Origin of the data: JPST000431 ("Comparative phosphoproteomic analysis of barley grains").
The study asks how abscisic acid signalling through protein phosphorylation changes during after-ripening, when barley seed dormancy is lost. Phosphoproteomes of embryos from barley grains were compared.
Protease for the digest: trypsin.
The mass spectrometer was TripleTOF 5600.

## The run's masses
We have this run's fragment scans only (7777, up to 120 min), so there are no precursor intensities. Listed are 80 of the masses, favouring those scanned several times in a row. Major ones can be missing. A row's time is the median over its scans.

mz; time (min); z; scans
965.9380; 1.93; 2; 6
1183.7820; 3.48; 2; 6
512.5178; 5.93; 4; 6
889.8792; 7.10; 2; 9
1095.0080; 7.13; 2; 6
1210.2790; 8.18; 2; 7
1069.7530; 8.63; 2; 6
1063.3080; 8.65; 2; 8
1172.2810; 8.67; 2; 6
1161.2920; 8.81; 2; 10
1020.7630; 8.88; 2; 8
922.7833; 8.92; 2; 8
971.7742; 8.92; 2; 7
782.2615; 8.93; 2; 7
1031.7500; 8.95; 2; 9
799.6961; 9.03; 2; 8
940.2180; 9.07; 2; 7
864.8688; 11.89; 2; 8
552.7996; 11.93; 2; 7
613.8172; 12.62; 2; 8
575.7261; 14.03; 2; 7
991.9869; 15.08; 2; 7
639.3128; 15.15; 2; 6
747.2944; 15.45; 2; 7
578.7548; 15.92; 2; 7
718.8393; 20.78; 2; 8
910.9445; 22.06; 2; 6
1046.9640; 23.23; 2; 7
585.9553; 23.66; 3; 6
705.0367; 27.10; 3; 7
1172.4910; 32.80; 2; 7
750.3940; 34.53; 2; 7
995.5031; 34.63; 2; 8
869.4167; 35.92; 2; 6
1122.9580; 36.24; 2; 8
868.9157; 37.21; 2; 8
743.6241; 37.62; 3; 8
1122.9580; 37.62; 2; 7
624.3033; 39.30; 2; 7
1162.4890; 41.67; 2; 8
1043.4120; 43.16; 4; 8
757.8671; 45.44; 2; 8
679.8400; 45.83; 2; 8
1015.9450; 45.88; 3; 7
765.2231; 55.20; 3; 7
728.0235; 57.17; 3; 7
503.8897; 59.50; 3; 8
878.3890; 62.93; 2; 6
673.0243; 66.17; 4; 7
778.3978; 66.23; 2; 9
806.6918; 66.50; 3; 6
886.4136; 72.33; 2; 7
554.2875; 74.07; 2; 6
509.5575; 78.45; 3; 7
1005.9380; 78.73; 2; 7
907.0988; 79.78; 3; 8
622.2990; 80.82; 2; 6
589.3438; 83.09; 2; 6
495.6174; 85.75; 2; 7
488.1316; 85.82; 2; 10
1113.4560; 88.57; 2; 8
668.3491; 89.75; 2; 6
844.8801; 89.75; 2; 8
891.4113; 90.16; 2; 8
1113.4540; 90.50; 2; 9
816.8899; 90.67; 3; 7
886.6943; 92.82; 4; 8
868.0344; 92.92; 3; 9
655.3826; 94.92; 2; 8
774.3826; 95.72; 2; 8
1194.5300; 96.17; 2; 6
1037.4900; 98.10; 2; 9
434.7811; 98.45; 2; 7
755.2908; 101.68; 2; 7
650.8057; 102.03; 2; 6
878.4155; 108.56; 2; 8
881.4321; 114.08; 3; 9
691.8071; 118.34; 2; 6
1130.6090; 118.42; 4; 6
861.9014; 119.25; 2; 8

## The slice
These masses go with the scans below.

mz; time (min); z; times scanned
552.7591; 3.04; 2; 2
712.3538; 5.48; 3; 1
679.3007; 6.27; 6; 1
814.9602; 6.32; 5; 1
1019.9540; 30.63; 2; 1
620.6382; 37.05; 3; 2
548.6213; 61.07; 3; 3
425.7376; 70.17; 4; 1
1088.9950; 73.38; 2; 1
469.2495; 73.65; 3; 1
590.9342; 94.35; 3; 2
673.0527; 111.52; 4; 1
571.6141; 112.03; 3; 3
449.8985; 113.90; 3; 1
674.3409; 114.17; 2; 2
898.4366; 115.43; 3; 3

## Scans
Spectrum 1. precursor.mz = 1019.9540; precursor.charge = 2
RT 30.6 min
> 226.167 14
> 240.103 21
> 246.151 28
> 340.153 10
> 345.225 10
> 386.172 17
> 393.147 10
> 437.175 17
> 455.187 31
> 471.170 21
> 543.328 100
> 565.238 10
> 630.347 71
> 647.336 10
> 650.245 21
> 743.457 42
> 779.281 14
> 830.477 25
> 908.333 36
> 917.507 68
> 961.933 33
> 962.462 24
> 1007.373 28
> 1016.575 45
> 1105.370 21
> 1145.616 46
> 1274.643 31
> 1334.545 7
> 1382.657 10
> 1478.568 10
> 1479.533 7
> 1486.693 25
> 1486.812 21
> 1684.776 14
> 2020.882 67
Proposed peptides:
1. QQES[+79.9663]PDEEVSSLSPTVAR | 99%
Ion assignments: y3 at 345.225, b3 at 386.172, b4-H3PO4 at 455.187, PDEE internal at 471.170, y5 at 543.328, y6 at 630.347, y8 at 830.477, y9 at 917.507, y10 at 1016.575, b9-NH3 at 1105.370, y11 at 1145.616, y12 at 1274.643, b13-H2O at 1478.568, b13-NH3 at 1479.533, y16-H3PO4 at 1684.776

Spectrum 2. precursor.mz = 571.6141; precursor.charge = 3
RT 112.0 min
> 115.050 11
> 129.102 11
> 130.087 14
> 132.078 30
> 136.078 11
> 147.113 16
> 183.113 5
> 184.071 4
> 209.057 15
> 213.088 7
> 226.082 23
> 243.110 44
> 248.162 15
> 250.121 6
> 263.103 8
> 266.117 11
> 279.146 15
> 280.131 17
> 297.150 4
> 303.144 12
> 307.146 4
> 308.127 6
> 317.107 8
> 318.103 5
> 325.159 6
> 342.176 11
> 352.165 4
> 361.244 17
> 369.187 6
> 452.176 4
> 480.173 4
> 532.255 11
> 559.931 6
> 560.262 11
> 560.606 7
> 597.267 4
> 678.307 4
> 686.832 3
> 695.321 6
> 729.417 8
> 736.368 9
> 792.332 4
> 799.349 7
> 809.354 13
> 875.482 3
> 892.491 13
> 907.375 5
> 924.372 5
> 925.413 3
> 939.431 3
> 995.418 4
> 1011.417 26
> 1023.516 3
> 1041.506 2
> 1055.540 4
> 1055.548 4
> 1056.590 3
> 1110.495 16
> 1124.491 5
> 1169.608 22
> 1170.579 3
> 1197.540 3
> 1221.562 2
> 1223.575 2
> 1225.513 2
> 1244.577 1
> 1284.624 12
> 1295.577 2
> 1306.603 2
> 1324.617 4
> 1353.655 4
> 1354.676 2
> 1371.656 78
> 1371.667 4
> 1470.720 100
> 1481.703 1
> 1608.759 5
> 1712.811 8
Proposed peptides: not identified

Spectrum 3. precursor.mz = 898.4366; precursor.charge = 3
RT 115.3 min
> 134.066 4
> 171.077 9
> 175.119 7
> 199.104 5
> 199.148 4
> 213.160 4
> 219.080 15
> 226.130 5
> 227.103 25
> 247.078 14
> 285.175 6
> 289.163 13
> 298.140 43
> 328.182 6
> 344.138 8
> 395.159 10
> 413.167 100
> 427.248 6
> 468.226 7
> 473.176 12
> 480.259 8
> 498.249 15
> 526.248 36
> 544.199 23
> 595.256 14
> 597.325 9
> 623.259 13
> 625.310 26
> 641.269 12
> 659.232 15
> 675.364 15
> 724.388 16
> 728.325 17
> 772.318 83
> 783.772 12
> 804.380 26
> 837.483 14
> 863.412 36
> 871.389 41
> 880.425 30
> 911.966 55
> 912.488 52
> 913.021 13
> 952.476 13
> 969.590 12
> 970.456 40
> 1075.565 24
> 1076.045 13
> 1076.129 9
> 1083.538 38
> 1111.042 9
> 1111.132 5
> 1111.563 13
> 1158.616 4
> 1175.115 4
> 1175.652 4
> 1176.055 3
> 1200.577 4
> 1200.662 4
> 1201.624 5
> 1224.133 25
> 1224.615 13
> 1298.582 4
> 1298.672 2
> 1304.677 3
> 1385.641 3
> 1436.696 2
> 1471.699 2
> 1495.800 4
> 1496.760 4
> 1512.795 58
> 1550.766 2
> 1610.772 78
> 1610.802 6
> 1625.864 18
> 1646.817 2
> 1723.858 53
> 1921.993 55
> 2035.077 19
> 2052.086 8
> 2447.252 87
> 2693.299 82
Proposed peptides:
1. DMPEADIVVLPAGS[+79.9663]PVTLDFRTNR | 50%
2. DMPEADIVVLPAGSPVTLDFRT[+79.9663]NR | 35%
3. DMPEADIVVLPAGSPVT[+79.9663]LDFRTNR | 5%
Same sequence; the site is what is uncertain.
Ion assignments (best match): y1 at 175.119, IV internal at 213.160, a2 at 219.080, PE internal at 227.103, b2 at 247.078, y2 at 289.163, PEA internal at 298.140, PEAD internal at 413.167, b4 at 473.176, PEADI internal at 526.248, b6 at 659.232, y5-H2O at 675.364, b7 at 772.318, b8 at 871.389, y16²⁺ at 911.966, b9 at 970.456, y19²⁺ at 1075.565, b10 at 1083.538, y10-H2O at 1200.662, y10-NH3 at 1201.624, y22²⁺ at 1224.133, y14-H3PO4 at 1512.795, y14 at 1610.772, y15-H3PO4 at 1625.864, y15 at 1723.858, y17 at 1921.993, y18 at 2035.077, y22 at 2447.252, parent at 2693.299

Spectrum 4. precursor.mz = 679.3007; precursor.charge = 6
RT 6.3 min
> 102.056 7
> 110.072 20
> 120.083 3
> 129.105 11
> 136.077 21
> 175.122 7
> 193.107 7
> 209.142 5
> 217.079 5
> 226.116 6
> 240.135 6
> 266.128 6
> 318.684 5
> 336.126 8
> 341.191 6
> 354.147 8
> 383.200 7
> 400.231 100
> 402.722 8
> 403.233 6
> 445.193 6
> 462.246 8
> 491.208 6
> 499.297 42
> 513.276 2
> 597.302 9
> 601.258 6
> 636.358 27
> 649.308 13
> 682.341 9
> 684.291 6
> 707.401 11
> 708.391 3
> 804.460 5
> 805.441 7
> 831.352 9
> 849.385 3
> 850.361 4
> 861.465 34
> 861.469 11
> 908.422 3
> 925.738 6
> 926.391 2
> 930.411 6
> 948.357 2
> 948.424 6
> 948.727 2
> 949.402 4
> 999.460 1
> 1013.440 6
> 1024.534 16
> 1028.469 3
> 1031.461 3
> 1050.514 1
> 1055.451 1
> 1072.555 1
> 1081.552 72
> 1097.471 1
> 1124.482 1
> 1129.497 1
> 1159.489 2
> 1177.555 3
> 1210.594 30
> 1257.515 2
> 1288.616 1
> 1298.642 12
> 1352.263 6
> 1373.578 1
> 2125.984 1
Proposed peptides:
1. ESHHQTEVTQKPVFDHQDS[+79.9663]FSNDSEGYGPAHVPQR | 30%
2. ESHHQTEVT[+79.9663]QKPVFDHQDSFSNDSEGYGPAHVPQR | 25%
3. ESHHQTEVTQKPVFDHQDSFS[+79.9663]NDSEGYGPAHVPQR | 25%
Same sequence; the site is what is uncertain.
Ion assignments (best match): a1 at 102.056, immonium H at 110.072, immonium F at 120.083, immonium Y at 136.077, y1 at 175.122, b2 at 217.079, HQ internal at 266.128, y5²⁺ at 318.684, b3-H2O at 336.126, b3 at 354.147, y3-NH3 at 383.200, y3 at 400.231, y7²⁺ at 402.722, HVPQ internal at 462.246, b4 at 491.208, y4 at 499.297, b5-H2O at 601.258, y5 at 636.358, y12²⁺ at 649.308, y6 at 707.401, y7 at 804.460, b7-H2O at 831.352, y8 at 861.469, b8-H2O at 930.411, b8 at 948.424, y9 at 1024.534, b9-H2O at 1031.461, y10 at 1081.552, y11 at 1210.594, b11-NH3 at 1288.616, b18-H2O at 2125.984

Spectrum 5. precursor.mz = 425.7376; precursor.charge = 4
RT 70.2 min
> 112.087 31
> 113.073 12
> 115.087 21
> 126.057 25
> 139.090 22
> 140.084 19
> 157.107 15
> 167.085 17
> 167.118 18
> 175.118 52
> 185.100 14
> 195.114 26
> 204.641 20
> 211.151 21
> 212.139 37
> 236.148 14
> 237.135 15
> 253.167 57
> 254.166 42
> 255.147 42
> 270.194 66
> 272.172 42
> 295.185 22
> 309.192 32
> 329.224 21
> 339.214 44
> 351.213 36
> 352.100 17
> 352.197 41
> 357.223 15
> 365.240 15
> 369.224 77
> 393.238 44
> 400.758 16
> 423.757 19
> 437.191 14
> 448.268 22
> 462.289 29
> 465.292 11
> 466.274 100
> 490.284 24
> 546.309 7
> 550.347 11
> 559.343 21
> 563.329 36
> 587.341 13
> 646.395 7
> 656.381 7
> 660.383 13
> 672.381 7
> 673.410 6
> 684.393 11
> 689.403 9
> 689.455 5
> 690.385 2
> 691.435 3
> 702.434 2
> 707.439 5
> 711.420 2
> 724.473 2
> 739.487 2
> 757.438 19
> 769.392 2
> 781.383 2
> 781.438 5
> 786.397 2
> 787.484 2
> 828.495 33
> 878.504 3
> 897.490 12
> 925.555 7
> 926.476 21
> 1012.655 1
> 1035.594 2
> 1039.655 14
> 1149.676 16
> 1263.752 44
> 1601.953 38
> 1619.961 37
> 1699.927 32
Proposed peptides:
1. LRS[+79.9663]PPRRPPPPPPR | 99%
Ion assignments: immonium R-NH3 at 112.087, y1-H2O at 157.107, PP-CO internal at 167.118, y1 at 175.118, PP internal at 195.114, b2-NH3 at 253.167, y2-NH3 at 255.147, b2 at 270.194, y2 at 272.172, b3-H3PO4 at 339.214, y3-H2O at 351.213, y3-NH3 at 352.197, y9³⁺ at 357.223, y3 at 369.224, b3 at 437.191, y4-H2O at 448.268, y4 at 466.274, y5-NH3 at 546.309, y5 at 563.329, y6 at 660.383, y7 at 757.438, b6-H2O at 769.392, b7-NH3 at 926.476, y10-NH3 at 1149.676, y11 at 1263.752, parent at 1699.927

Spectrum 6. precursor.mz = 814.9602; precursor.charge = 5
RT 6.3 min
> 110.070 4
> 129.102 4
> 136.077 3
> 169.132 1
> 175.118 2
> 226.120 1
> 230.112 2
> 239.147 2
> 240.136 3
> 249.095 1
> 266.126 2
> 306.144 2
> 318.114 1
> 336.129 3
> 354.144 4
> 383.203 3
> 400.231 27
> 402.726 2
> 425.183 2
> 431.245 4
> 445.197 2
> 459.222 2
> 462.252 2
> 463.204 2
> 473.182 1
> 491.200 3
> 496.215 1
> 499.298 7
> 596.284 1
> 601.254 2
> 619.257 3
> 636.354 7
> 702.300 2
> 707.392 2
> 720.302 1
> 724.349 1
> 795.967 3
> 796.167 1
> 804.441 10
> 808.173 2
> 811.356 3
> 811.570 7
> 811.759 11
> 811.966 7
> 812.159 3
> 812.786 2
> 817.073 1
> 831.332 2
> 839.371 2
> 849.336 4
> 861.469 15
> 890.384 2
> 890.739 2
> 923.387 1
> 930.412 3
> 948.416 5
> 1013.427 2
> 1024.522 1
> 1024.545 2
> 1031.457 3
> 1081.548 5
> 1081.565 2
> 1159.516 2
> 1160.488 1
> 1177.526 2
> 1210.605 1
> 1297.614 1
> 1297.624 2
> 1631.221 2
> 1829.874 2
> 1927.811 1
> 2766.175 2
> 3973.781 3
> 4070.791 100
Proposed peptides:
1. ESHHQTEVTQKPVFDHQDS[+79.9663]FSNDSEGYGPAHVPQR | 45%
2. ESHHQTEVTQKPVFDHQDSFS[+79.9663]NDSEGYGPAHVPQR | 45%
Same sequence; the site is what is uncertain.
Ion assignments (best match): immonium H at 110.070, immonium Y at 136.077, y1 at 175.118, PQ internal at 226.120, QT internal at 230.112, HQ internal at 266.126, b3-H2O at 336.129, b3 at 354.144, y3-NH3 at 383.203, y3 at 400.231, y7²⁺ at 402.726, b7²⁺ at 425.183, y8²⁺ at 431.245, PVFD internal at 459.222, a4 at 463.204, b4-H2O at 473.182, b4 at 491.200, HQTE internal at 496.215, y4 at 499.298, PVFDH internal at 596.284, b5-H2O at 601.254, b5 at 619.257, y5 at 636.354, b6-H2O at 702.300, y6 at 707.392, b6 at 720.302, y7 at 804.441, parent-H2O⁵⁺ at 811.356, parent-NH3⁵⁺ at 811.570, b7-H2O at 831.332, b7 at 849.336, y8 at 861.469, y23³⁺ at 890.384, b8-H2O at 930.412, b8 at 948.416, y9 at 1024.522, b9-H2O at 1031.457, y10 at 1081.548, b10-H2O at 1159.516, b10-NH3 at 1160.488, b10 at 1177.526, y11 at 1210.605, y12 at 1297.624, y17 at 1927.811, y24 at 2766.175

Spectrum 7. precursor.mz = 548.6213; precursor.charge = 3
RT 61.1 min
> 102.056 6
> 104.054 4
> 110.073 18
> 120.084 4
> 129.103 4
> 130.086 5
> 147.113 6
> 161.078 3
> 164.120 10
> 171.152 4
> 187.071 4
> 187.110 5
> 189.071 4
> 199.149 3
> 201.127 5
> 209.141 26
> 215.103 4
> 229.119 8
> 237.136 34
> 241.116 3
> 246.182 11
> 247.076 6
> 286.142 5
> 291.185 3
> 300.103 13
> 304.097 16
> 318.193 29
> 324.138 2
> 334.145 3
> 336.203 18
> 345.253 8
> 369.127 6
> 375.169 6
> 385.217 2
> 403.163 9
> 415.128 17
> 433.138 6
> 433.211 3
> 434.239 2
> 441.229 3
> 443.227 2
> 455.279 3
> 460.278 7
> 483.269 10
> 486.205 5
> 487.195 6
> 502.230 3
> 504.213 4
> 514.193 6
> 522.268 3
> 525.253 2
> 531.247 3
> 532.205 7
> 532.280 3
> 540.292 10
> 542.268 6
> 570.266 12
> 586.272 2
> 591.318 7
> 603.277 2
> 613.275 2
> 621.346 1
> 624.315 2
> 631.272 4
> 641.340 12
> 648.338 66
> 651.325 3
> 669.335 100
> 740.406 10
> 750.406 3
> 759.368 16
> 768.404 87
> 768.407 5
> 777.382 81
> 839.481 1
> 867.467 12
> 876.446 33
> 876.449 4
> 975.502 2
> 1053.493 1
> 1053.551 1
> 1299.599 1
Proposed peptides:
1. HVVFGEVVEGMDVVK | 99%
Ion assignments: immonium E at 102.056, immonium M at 104.054, immonium H at 110.073, immonium F at 120.084, y1-H2O at 129.103, y1-NH3 at 130.086, y1 at 147.113, GE internal at 187.071, DV-CO internal at 187.110, GM internal at 189.071, a2 at 209.141, DV internal at 215.103, EV internal at 229.119, b2 at 237.136, y2 at 246.182, MD internal at 247.076, GEV internal at 286.142, GMD internal at 304.097, b3-H2O at 318.193, b3 at 336.203, y3 at 345.253, GMDV internal at 403.163, EGMD internal at 433.138, VFGE internal at 433.211, b8²⁺ at 434.239, a4 at 455.279, y4 at 460.278, b4 at 483.269, b5 at 540.292, y5 at 591.318, a6 at 641.340, y6 at 648.338, b6-H2O at 651.325, b6 at 669.335, a7 at 740.406, b7-H2O at 750.406, y7-H2O at 759.368, b7 at 768.404, y7 at 777.382, a8 at 839.481, b8 at 867.467, y8 at 876.449, y9 at 975.502, b10 at 1053.551, b12 at 1299.599

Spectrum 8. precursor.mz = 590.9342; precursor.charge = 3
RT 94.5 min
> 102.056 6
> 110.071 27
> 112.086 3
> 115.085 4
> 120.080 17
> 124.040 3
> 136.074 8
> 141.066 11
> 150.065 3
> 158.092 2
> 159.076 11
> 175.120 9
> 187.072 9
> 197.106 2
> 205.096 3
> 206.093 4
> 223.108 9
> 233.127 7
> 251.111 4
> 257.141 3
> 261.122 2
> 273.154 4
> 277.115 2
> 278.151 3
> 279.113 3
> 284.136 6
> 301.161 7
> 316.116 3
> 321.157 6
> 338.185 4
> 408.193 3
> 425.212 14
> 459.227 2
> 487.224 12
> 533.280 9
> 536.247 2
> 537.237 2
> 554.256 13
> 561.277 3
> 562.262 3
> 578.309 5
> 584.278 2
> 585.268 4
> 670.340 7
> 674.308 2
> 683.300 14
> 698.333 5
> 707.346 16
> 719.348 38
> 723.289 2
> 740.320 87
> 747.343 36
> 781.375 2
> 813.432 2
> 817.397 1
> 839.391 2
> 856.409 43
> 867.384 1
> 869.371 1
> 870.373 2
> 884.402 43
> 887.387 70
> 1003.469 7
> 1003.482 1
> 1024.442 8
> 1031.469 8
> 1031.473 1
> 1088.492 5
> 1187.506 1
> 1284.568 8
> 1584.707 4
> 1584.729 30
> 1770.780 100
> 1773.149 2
Proposed peptides:
1. GESGRPYHFGEESYR | 99%
Ion assignments: immonium E at 102.056, immonium H at 110.071, immonium R-NH3 at 112.086, immonium F at 120.080, immonium Y at 136.074, y1-NH3 at 158.092, a2 at 159.076, y1 at 175.120, b2 at 187.072, FG internal at 205.096, PY-CO internal at 233.127, PY internal at 261.122, SGR internal at 301.161, GEE internal at 316.116, y2-NH3 at 321.157, y2 at 338.185, y3-NH3 at 408.193, y3 at 425.212, b5 at 487.224, y4-H2O at 536.247, y4-NH3 at 537.237, y4 at 554.256, b6 at 584.278, y5 at 683.300, a7 at 719.348, y6-NH3 at 723.289, y6 at 740.320, b7 at 747.343, a8 at 856.409, b8-NH3 at 867.384, y7-H2O at 869.371, y7-NH3 at 870.373, b8 at 884.402, y7 at 887.387, a9 at 1003.469, y8 at 1024.442, b9 at 1031.469, b10 at 1088.492, y9 at 1187.506, y10 at 1284.568, y13 at 1584.729, parent at 1770.780

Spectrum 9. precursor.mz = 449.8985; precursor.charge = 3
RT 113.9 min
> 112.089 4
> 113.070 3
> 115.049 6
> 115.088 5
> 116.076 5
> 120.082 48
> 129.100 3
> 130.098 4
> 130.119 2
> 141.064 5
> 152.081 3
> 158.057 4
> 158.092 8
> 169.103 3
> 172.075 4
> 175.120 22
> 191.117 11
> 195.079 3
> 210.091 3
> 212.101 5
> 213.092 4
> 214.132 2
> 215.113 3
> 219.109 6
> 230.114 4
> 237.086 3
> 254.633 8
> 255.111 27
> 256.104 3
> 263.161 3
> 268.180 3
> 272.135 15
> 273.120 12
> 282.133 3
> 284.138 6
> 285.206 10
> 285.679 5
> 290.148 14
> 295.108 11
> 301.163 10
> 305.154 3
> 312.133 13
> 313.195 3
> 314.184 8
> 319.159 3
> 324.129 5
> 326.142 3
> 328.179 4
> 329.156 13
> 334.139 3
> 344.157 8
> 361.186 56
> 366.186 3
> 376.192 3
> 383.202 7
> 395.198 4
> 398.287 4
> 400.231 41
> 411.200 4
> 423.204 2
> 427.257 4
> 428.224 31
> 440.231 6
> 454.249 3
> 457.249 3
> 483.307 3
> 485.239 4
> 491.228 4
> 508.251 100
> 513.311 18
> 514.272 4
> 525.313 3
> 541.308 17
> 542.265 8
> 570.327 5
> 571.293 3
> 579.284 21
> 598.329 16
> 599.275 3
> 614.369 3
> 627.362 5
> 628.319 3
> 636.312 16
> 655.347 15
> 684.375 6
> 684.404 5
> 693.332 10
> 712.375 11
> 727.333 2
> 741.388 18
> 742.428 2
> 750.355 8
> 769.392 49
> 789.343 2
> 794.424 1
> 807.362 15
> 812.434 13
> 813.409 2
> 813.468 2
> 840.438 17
Proposed peptides:
1. DRGVLGGGGAFADR | 99%
Ion assignments: GG internal at 115.049, immonium F at 120.082, y1-NH3 at 158.092, y1 at 175.120, y4²⁺ at 254.633, b2-NH3 at 255.111, b2 at 272.135, y2-NH3 at 273.120, y2 at 290.148, a3 at 301.163, b3-NH3 at 312.133, b7²⁺ at 328.179, b3 at 329.156, FAD internal at 334.139, y3-NH3 at 344.157, y3 at 361.186, b9-H2O²⁺ at 376.192, a4 at 400.231, b4-NH3 at 411.200, b4 at 428.224, b11-H2O²⁺ at 485.239, y4-NH3 at 491.228, y4 at 508.251, a5 at 513.311, b5 at 541.308, y5 at 579.284, b6 at 598.329, y6 at 636.312, b7 at 655.347, a8 at 684.375, y7 at 693.332, b8 at 712.375, y8 at 750.355, b9 at 769.392, y9 at 807.362, a10 at 812.434, b10 at 840.438

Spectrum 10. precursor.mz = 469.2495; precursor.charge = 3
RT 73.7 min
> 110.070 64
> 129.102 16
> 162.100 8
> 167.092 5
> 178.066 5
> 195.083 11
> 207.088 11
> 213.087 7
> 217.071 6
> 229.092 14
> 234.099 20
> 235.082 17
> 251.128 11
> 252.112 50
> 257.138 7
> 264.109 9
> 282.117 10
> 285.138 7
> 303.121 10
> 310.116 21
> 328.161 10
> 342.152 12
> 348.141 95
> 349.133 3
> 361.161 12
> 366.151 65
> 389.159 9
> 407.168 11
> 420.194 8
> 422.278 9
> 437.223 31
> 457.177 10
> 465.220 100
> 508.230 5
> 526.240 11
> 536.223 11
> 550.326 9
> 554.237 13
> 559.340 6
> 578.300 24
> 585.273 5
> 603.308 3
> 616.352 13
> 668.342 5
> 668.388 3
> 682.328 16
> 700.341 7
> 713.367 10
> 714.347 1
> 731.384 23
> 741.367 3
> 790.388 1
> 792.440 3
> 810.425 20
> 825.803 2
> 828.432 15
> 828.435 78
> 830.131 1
Proposed peptides:
1. HNNVIPN[+0.9840]GHFKK | 99%
Ion assignments: immonium H at 110.070, y1-H2O at 129.102, PN[+0.9840] internal at 213.087, NN internal at 229.092, b2-H2O at 234.099, b2-NH3 at 235.082, b2 at 252.112, N[+0.9840]GH internal at 310.116, NNV internal at 328.161, b3-H2O at 348.141, b3 at 366.151, PN[+0.9840]GH internal at 407.168, y3 at 422.278, a4 at 437.223, b4 at 465.220, PN[+0.9840]GHF internal at 554.237, y4 at 559.340, b5 at 578.300, y5 at 616.352, PN[+0.9840]GHFK internal at 682.328, y6-NH3 at 714.347, y6 at 731.384, b7 at 790.388, y7 at 828.435

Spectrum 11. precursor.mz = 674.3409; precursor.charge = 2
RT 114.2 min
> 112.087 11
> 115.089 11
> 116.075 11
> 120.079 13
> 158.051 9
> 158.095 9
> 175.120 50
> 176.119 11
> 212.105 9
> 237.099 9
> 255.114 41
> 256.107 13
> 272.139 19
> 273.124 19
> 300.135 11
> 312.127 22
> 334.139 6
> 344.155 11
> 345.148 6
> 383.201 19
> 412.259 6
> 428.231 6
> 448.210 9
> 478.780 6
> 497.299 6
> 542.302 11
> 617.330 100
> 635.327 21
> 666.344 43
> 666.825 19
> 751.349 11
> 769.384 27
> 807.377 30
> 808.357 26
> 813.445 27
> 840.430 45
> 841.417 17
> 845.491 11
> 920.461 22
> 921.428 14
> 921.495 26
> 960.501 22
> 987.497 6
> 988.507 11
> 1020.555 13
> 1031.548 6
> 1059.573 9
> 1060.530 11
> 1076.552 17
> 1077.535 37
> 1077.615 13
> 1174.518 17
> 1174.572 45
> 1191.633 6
The same neutral mass as scan 9, at another charge and at about the same time. The peaks in common include scan 9's b2, b4, b9, b10, y1 and y9.
Proposed peptides:
1. DRGVLGGGGAFADR | 99%
Ion assignments: immonium R-NH3 at 112.087, immonium F at 120.079, y1-NH3 at 158.095, y1 at 175.120, b2-NH3 at 255.114, b2 at 272.139, y2-NH3 at 273.124, b3-NH3 at 312.127, FAD internal at 334.139, y3-NH3 at 344.155, b4 at 428.231, b9 at 769.384, y9 at 807.377, b10 at 840.430, y10 at 920.461, b11 at 987.497, y12 at 1076.552

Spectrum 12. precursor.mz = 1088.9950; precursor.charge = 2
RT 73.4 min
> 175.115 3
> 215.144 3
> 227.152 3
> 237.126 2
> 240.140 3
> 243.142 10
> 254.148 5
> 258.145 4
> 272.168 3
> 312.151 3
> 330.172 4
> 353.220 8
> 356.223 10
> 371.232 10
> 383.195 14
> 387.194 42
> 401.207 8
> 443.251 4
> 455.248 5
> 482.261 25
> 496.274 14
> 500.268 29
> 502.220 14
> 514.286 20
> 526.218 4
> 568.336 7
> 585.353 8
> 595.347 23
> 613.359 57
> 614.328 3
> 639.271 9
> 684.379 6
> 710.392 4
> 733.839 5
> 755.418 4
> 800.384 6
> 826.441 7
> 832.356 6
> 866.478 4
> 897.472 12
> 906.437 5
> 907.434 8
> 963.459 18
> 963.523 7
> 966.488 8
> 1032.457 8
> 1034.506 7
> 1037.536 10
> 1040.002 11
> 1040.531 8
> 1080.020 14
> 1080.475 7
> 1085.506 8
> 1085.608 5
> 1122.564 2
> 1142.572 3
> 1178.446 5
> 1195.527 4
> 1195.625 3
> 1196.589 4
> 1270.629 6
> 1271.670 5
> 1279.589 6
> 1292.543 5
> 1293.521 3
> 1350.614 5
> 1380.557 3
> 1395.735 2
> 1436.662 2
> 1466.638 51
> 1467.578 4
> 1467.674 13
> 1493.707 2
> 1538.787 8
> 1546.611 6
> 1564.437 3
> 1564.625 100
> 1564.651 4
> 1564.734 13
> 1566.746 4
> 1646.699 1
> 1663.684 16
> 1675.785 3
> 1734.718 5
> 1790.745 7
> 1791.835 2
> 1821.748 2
Proposed peptides:
1. LELSAVPSSYYS[+79.9663]GQLDPDR | 95%
Ion assignments: SAV internal at 258.145, b3 at 356.223, LSAV internal at 371.232, y3 at 387.194, b4 at 443.251, b5-H2O at 496.274, y4 at 502.220, b5 at 514.286, b6-H2O at 595.347, b6 at 613.359, y13-H3PO4²⁺ at 733.839, y7 at 800.384, y14²⁺ at 832.356, b9-H2O at 866.478, y18²⁺ at 1032.457, parent-H3PO4²⁺ at 1040.002, parent-NH3²⁺ at 1080.475, y10-H3PO4 at 1195.527, y10 at 1293.521, y11 at 1380.557, y13-H3PO4 at 1466.638, y12 at 1467.578, y13-H2O at 1546.611, y13 at 1564.625, y14-NH3 at 1646.699, y14 at 1663.684, b15 at 1675.785, y15 at 1734.718, y16 at 1821.748

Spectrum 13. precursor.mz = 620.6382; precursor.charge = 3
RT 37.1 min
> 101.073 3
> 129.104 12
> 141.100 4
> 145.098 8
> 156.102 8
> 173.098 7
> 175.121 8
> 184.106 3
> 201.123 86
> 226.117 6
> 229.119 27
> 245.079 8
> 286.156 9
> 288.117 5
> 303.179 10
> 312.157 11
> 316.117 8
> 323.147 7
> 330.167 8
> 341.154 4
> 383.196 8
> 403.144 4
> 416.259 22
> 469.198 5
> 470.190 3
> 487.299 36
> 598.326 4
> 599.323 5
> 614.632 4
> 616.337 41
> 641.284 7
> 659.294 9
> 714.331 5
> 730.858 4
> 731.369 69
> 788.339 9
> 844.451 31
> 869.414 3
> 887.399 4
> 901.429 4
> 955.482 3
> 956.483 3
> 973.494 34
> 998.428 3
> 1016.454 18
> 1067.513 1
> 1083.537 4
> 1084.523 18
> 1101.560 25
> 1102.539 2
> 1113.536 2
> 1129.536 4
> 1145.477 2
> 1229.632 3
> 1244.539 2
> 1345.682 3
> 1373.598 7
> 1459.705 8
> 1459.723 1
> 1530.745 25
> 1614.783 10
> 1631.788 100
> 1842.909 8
Proposed peptides:
1. DITADDKQELDEALQR | 99%
Ion assignments: y1 at 175.121, a2 at 201.123, b2 at 229.119, DE internal at 245.079, y2-NH3 at 286.156, TAD internal at 288.117, y2 at 303.179, b3-H2O at 312.157, b3 at 330.167, b4-H2O at 383.196, TADD internal at 403.144, y3 at 416.259, y4 at 487.299, y5-H2O at 598.326, y5-NH3 at 599.323, parent-H2O³⁺ at 614.632, y5 at 616.337, y6-NH3 at 714.331, y6 at 731.369, y7 at 844.451, b8-H2O at 869.414, b8 at 887.399, y8-H2O at 955.482, y8-NH3 at 956.483, y8 at 973.494, b9-H2O at 998.428, b9 at 1016.454, y9-H2O at 1083.537, y9-NH3 at 1084.523, y9 at 1101.560, b10 at 1129.536, y10 at 1229.632, b12 at 1373.598, y12 at 1459.705, y13 at 1530.745, y14-NH3 at 1614.783, y14 at 1631.788

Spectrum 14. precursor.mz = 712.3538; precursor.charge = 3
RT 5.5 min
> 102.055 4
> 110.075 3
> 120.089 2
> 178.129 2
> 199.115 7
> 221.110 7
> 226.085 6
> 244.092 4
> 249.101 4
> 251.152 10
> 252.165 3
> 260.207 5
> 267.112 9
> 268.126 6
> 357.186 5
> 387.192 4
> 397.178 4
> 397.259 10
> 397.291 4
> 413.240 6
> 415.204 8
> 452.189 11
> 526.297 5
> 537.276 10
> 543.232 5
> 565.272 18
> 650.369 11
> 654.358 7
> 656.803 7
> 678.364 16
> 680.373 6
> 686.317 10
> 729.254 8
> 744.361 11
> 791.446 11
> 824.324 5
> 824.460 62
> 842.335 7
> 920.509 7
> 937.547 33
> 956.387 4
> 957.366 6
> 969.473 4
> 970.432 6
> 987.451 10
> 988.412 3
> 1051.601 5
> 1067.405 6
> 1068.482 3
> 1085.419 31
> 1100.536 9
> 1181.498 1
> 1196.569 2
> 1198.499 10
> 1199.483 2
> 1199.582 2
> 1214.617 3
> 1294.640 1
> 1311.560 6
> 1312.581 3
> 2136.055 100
Proposed peptides:
1. T[+79.9663]PSFSELNEILLGQEHLK | 50%
2. TPS[+79.9663]FSELNEILLGQEHLK | 40%
3. TPSFS[+79.9663]ELNEILLGQEHLK | 5%
Same sequence; the site is what is uncertain.
Ion assignments (best match): immonium E at 102.055, NE internal at 244.092, HL internal at 251.152, b3-H3PO4 at 268.126, y3 at 397.259, b4-H3PO4 at 415.204, GQEH internal at 452.189, y4 at 526.297, y5 at 654.358, b6 at 729.254, b7-H3PO4 at 744.361, b7-H2O at 824.324, y7 at 824.460, b7 at 842.335, y8-NH3 at 920.509, y8 at 937.547, b8 at 956.387, b9-H3PO4 at 987.451, b9-H2O at 1067.405, b9 at 1085.419, b10-H3PO4 at 1100.536, b10-NH3 at 1181.498, b10 at 1198.499

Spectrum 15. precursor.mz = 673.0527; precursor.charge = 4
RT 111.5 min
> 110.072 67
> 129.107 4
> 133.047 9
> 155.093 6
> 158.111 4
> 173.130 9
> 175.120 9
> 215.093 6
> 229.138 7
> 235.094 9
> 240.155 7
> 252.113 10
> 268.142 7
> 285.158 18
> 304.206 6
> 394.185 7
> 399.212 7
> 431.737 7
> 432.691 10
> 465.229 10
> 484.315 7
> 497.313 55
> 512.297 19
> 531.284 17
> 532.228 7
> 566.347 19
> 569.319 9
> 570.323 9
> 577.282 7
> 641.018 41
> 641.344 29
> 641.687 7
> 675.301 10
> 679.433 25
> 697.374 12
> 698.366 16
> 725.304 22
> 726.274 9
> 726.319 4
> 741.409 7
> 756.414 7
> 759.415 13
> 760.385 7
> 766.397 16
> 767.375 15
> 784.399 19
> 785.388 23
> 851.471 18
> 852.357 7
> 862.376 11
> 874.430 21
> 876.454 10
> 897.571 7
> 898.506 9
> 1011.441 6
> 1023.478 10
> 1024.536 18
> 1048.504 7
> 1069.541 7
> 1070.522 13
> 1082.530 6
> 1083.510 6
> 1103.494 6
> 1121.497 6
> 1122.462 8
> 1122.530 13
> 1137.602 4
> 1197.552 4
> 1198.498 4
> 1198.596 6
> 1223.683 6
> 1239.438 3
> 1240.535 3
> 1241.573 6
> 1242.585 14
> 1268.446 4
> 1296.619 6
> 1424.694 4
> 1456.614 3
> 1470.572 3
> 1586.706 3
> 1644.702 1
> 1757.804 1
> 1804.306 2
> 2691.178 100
Proposed peptides:
1. HNAAAMEHATAGAC[+57.0215]VDAHDVEVEGAR | 90%
Ion assignments: immonium H at 110.072, y1 at 175.120, b2 at 252.113, b4 at 394.185, b5 at 465.229, y5 at 531.284, b7 at 725.304, y7 at 759.415, b8 at 862.376, y8 at 874.430, y10 at 1082.530, y11 at 1197.552, y12 at 1296.619

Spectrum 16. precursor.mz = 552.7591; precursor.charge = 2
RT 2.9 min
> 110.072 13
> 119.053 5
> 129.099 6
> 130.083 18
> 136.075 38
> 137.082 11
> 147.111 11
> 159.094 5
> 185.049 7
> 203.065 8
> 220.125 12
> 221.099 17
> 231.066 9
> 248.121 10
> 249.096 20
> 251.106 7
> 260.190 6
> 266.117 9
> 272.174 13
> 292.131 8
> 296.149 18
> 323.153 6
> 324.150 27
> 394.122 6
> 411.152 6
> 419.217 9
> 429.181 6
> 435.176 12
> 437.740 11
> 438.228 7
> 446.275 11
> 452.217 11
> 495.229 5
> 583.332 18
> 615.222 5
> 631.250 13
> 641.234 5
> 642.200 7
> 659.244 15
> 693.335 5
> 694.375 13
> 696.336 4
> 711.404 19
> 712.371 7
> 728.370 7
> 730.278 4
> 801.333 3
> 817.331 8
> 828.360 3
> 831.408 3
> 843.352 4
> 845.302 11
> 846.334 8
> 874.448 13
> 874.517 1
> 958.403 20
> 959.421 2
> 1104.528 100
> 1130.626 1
Proposed peptides:
1. DDYQHWIK | 99%
Ion assignments: immonium H at 110.072, immonium Y at 136.075, y1 at 147.111, immonium W at 159.094, a2 at 203.065, b3 at 394.122, y6²⁺ at 437.740, y3 at 446.275, y4 at 583.332, a5 at 631.250, b5-H2O at 641.234, b5 at 659.244, y5-NH3 at 694.375, y5 at 711.404, y6 at 874.448, b7 at 958.403

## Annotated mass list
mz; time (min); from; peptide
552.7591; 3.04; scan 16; DDYQHWIK
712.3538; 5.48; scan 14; T[+79.9663]PSFSELNEILLGQEHLK (site uncertain)
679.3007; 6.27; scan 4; ESHHQTEVTQKPVFDHQDS[+79.9663]FSNDSEGYGPAHVPQR (only a guess)
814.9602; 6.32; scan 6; ESHHQTEVTQKPVFDHQDS[+79.9663]FSNDSEGYGPAHVPQR (site uncertain)
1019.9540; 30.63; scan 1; QQES[+79.9663]PDEEVSSLSPTVAR
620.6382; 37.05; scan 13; DITADDKQELDEALQR
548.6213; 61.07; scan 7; HVVFGEVVEGMDVVK
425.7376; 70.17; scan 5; LRS[+79.9663]PPRRPPPPPPR
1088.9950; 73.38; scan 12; LELSAVPSSYYS[+79.9663]GQLDPDR
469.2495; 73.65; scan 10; HNNVIPN[+0.9840]GHFKK
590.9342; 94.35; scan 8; GESGRPYHFGEESYR
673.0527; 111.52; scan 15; HNAAAMEHATAGAC[+57.0215]VDAHDVEVEGAR
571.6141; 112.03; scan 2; unknown
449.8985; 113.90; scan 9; DRGVLGGGGAFADR
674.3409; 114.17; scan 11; DRGVLGGGGAFADR
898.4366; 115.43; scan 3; DMPEADIVVLPAGS[+79.9663]PVTLDFRTNR (site uncertain)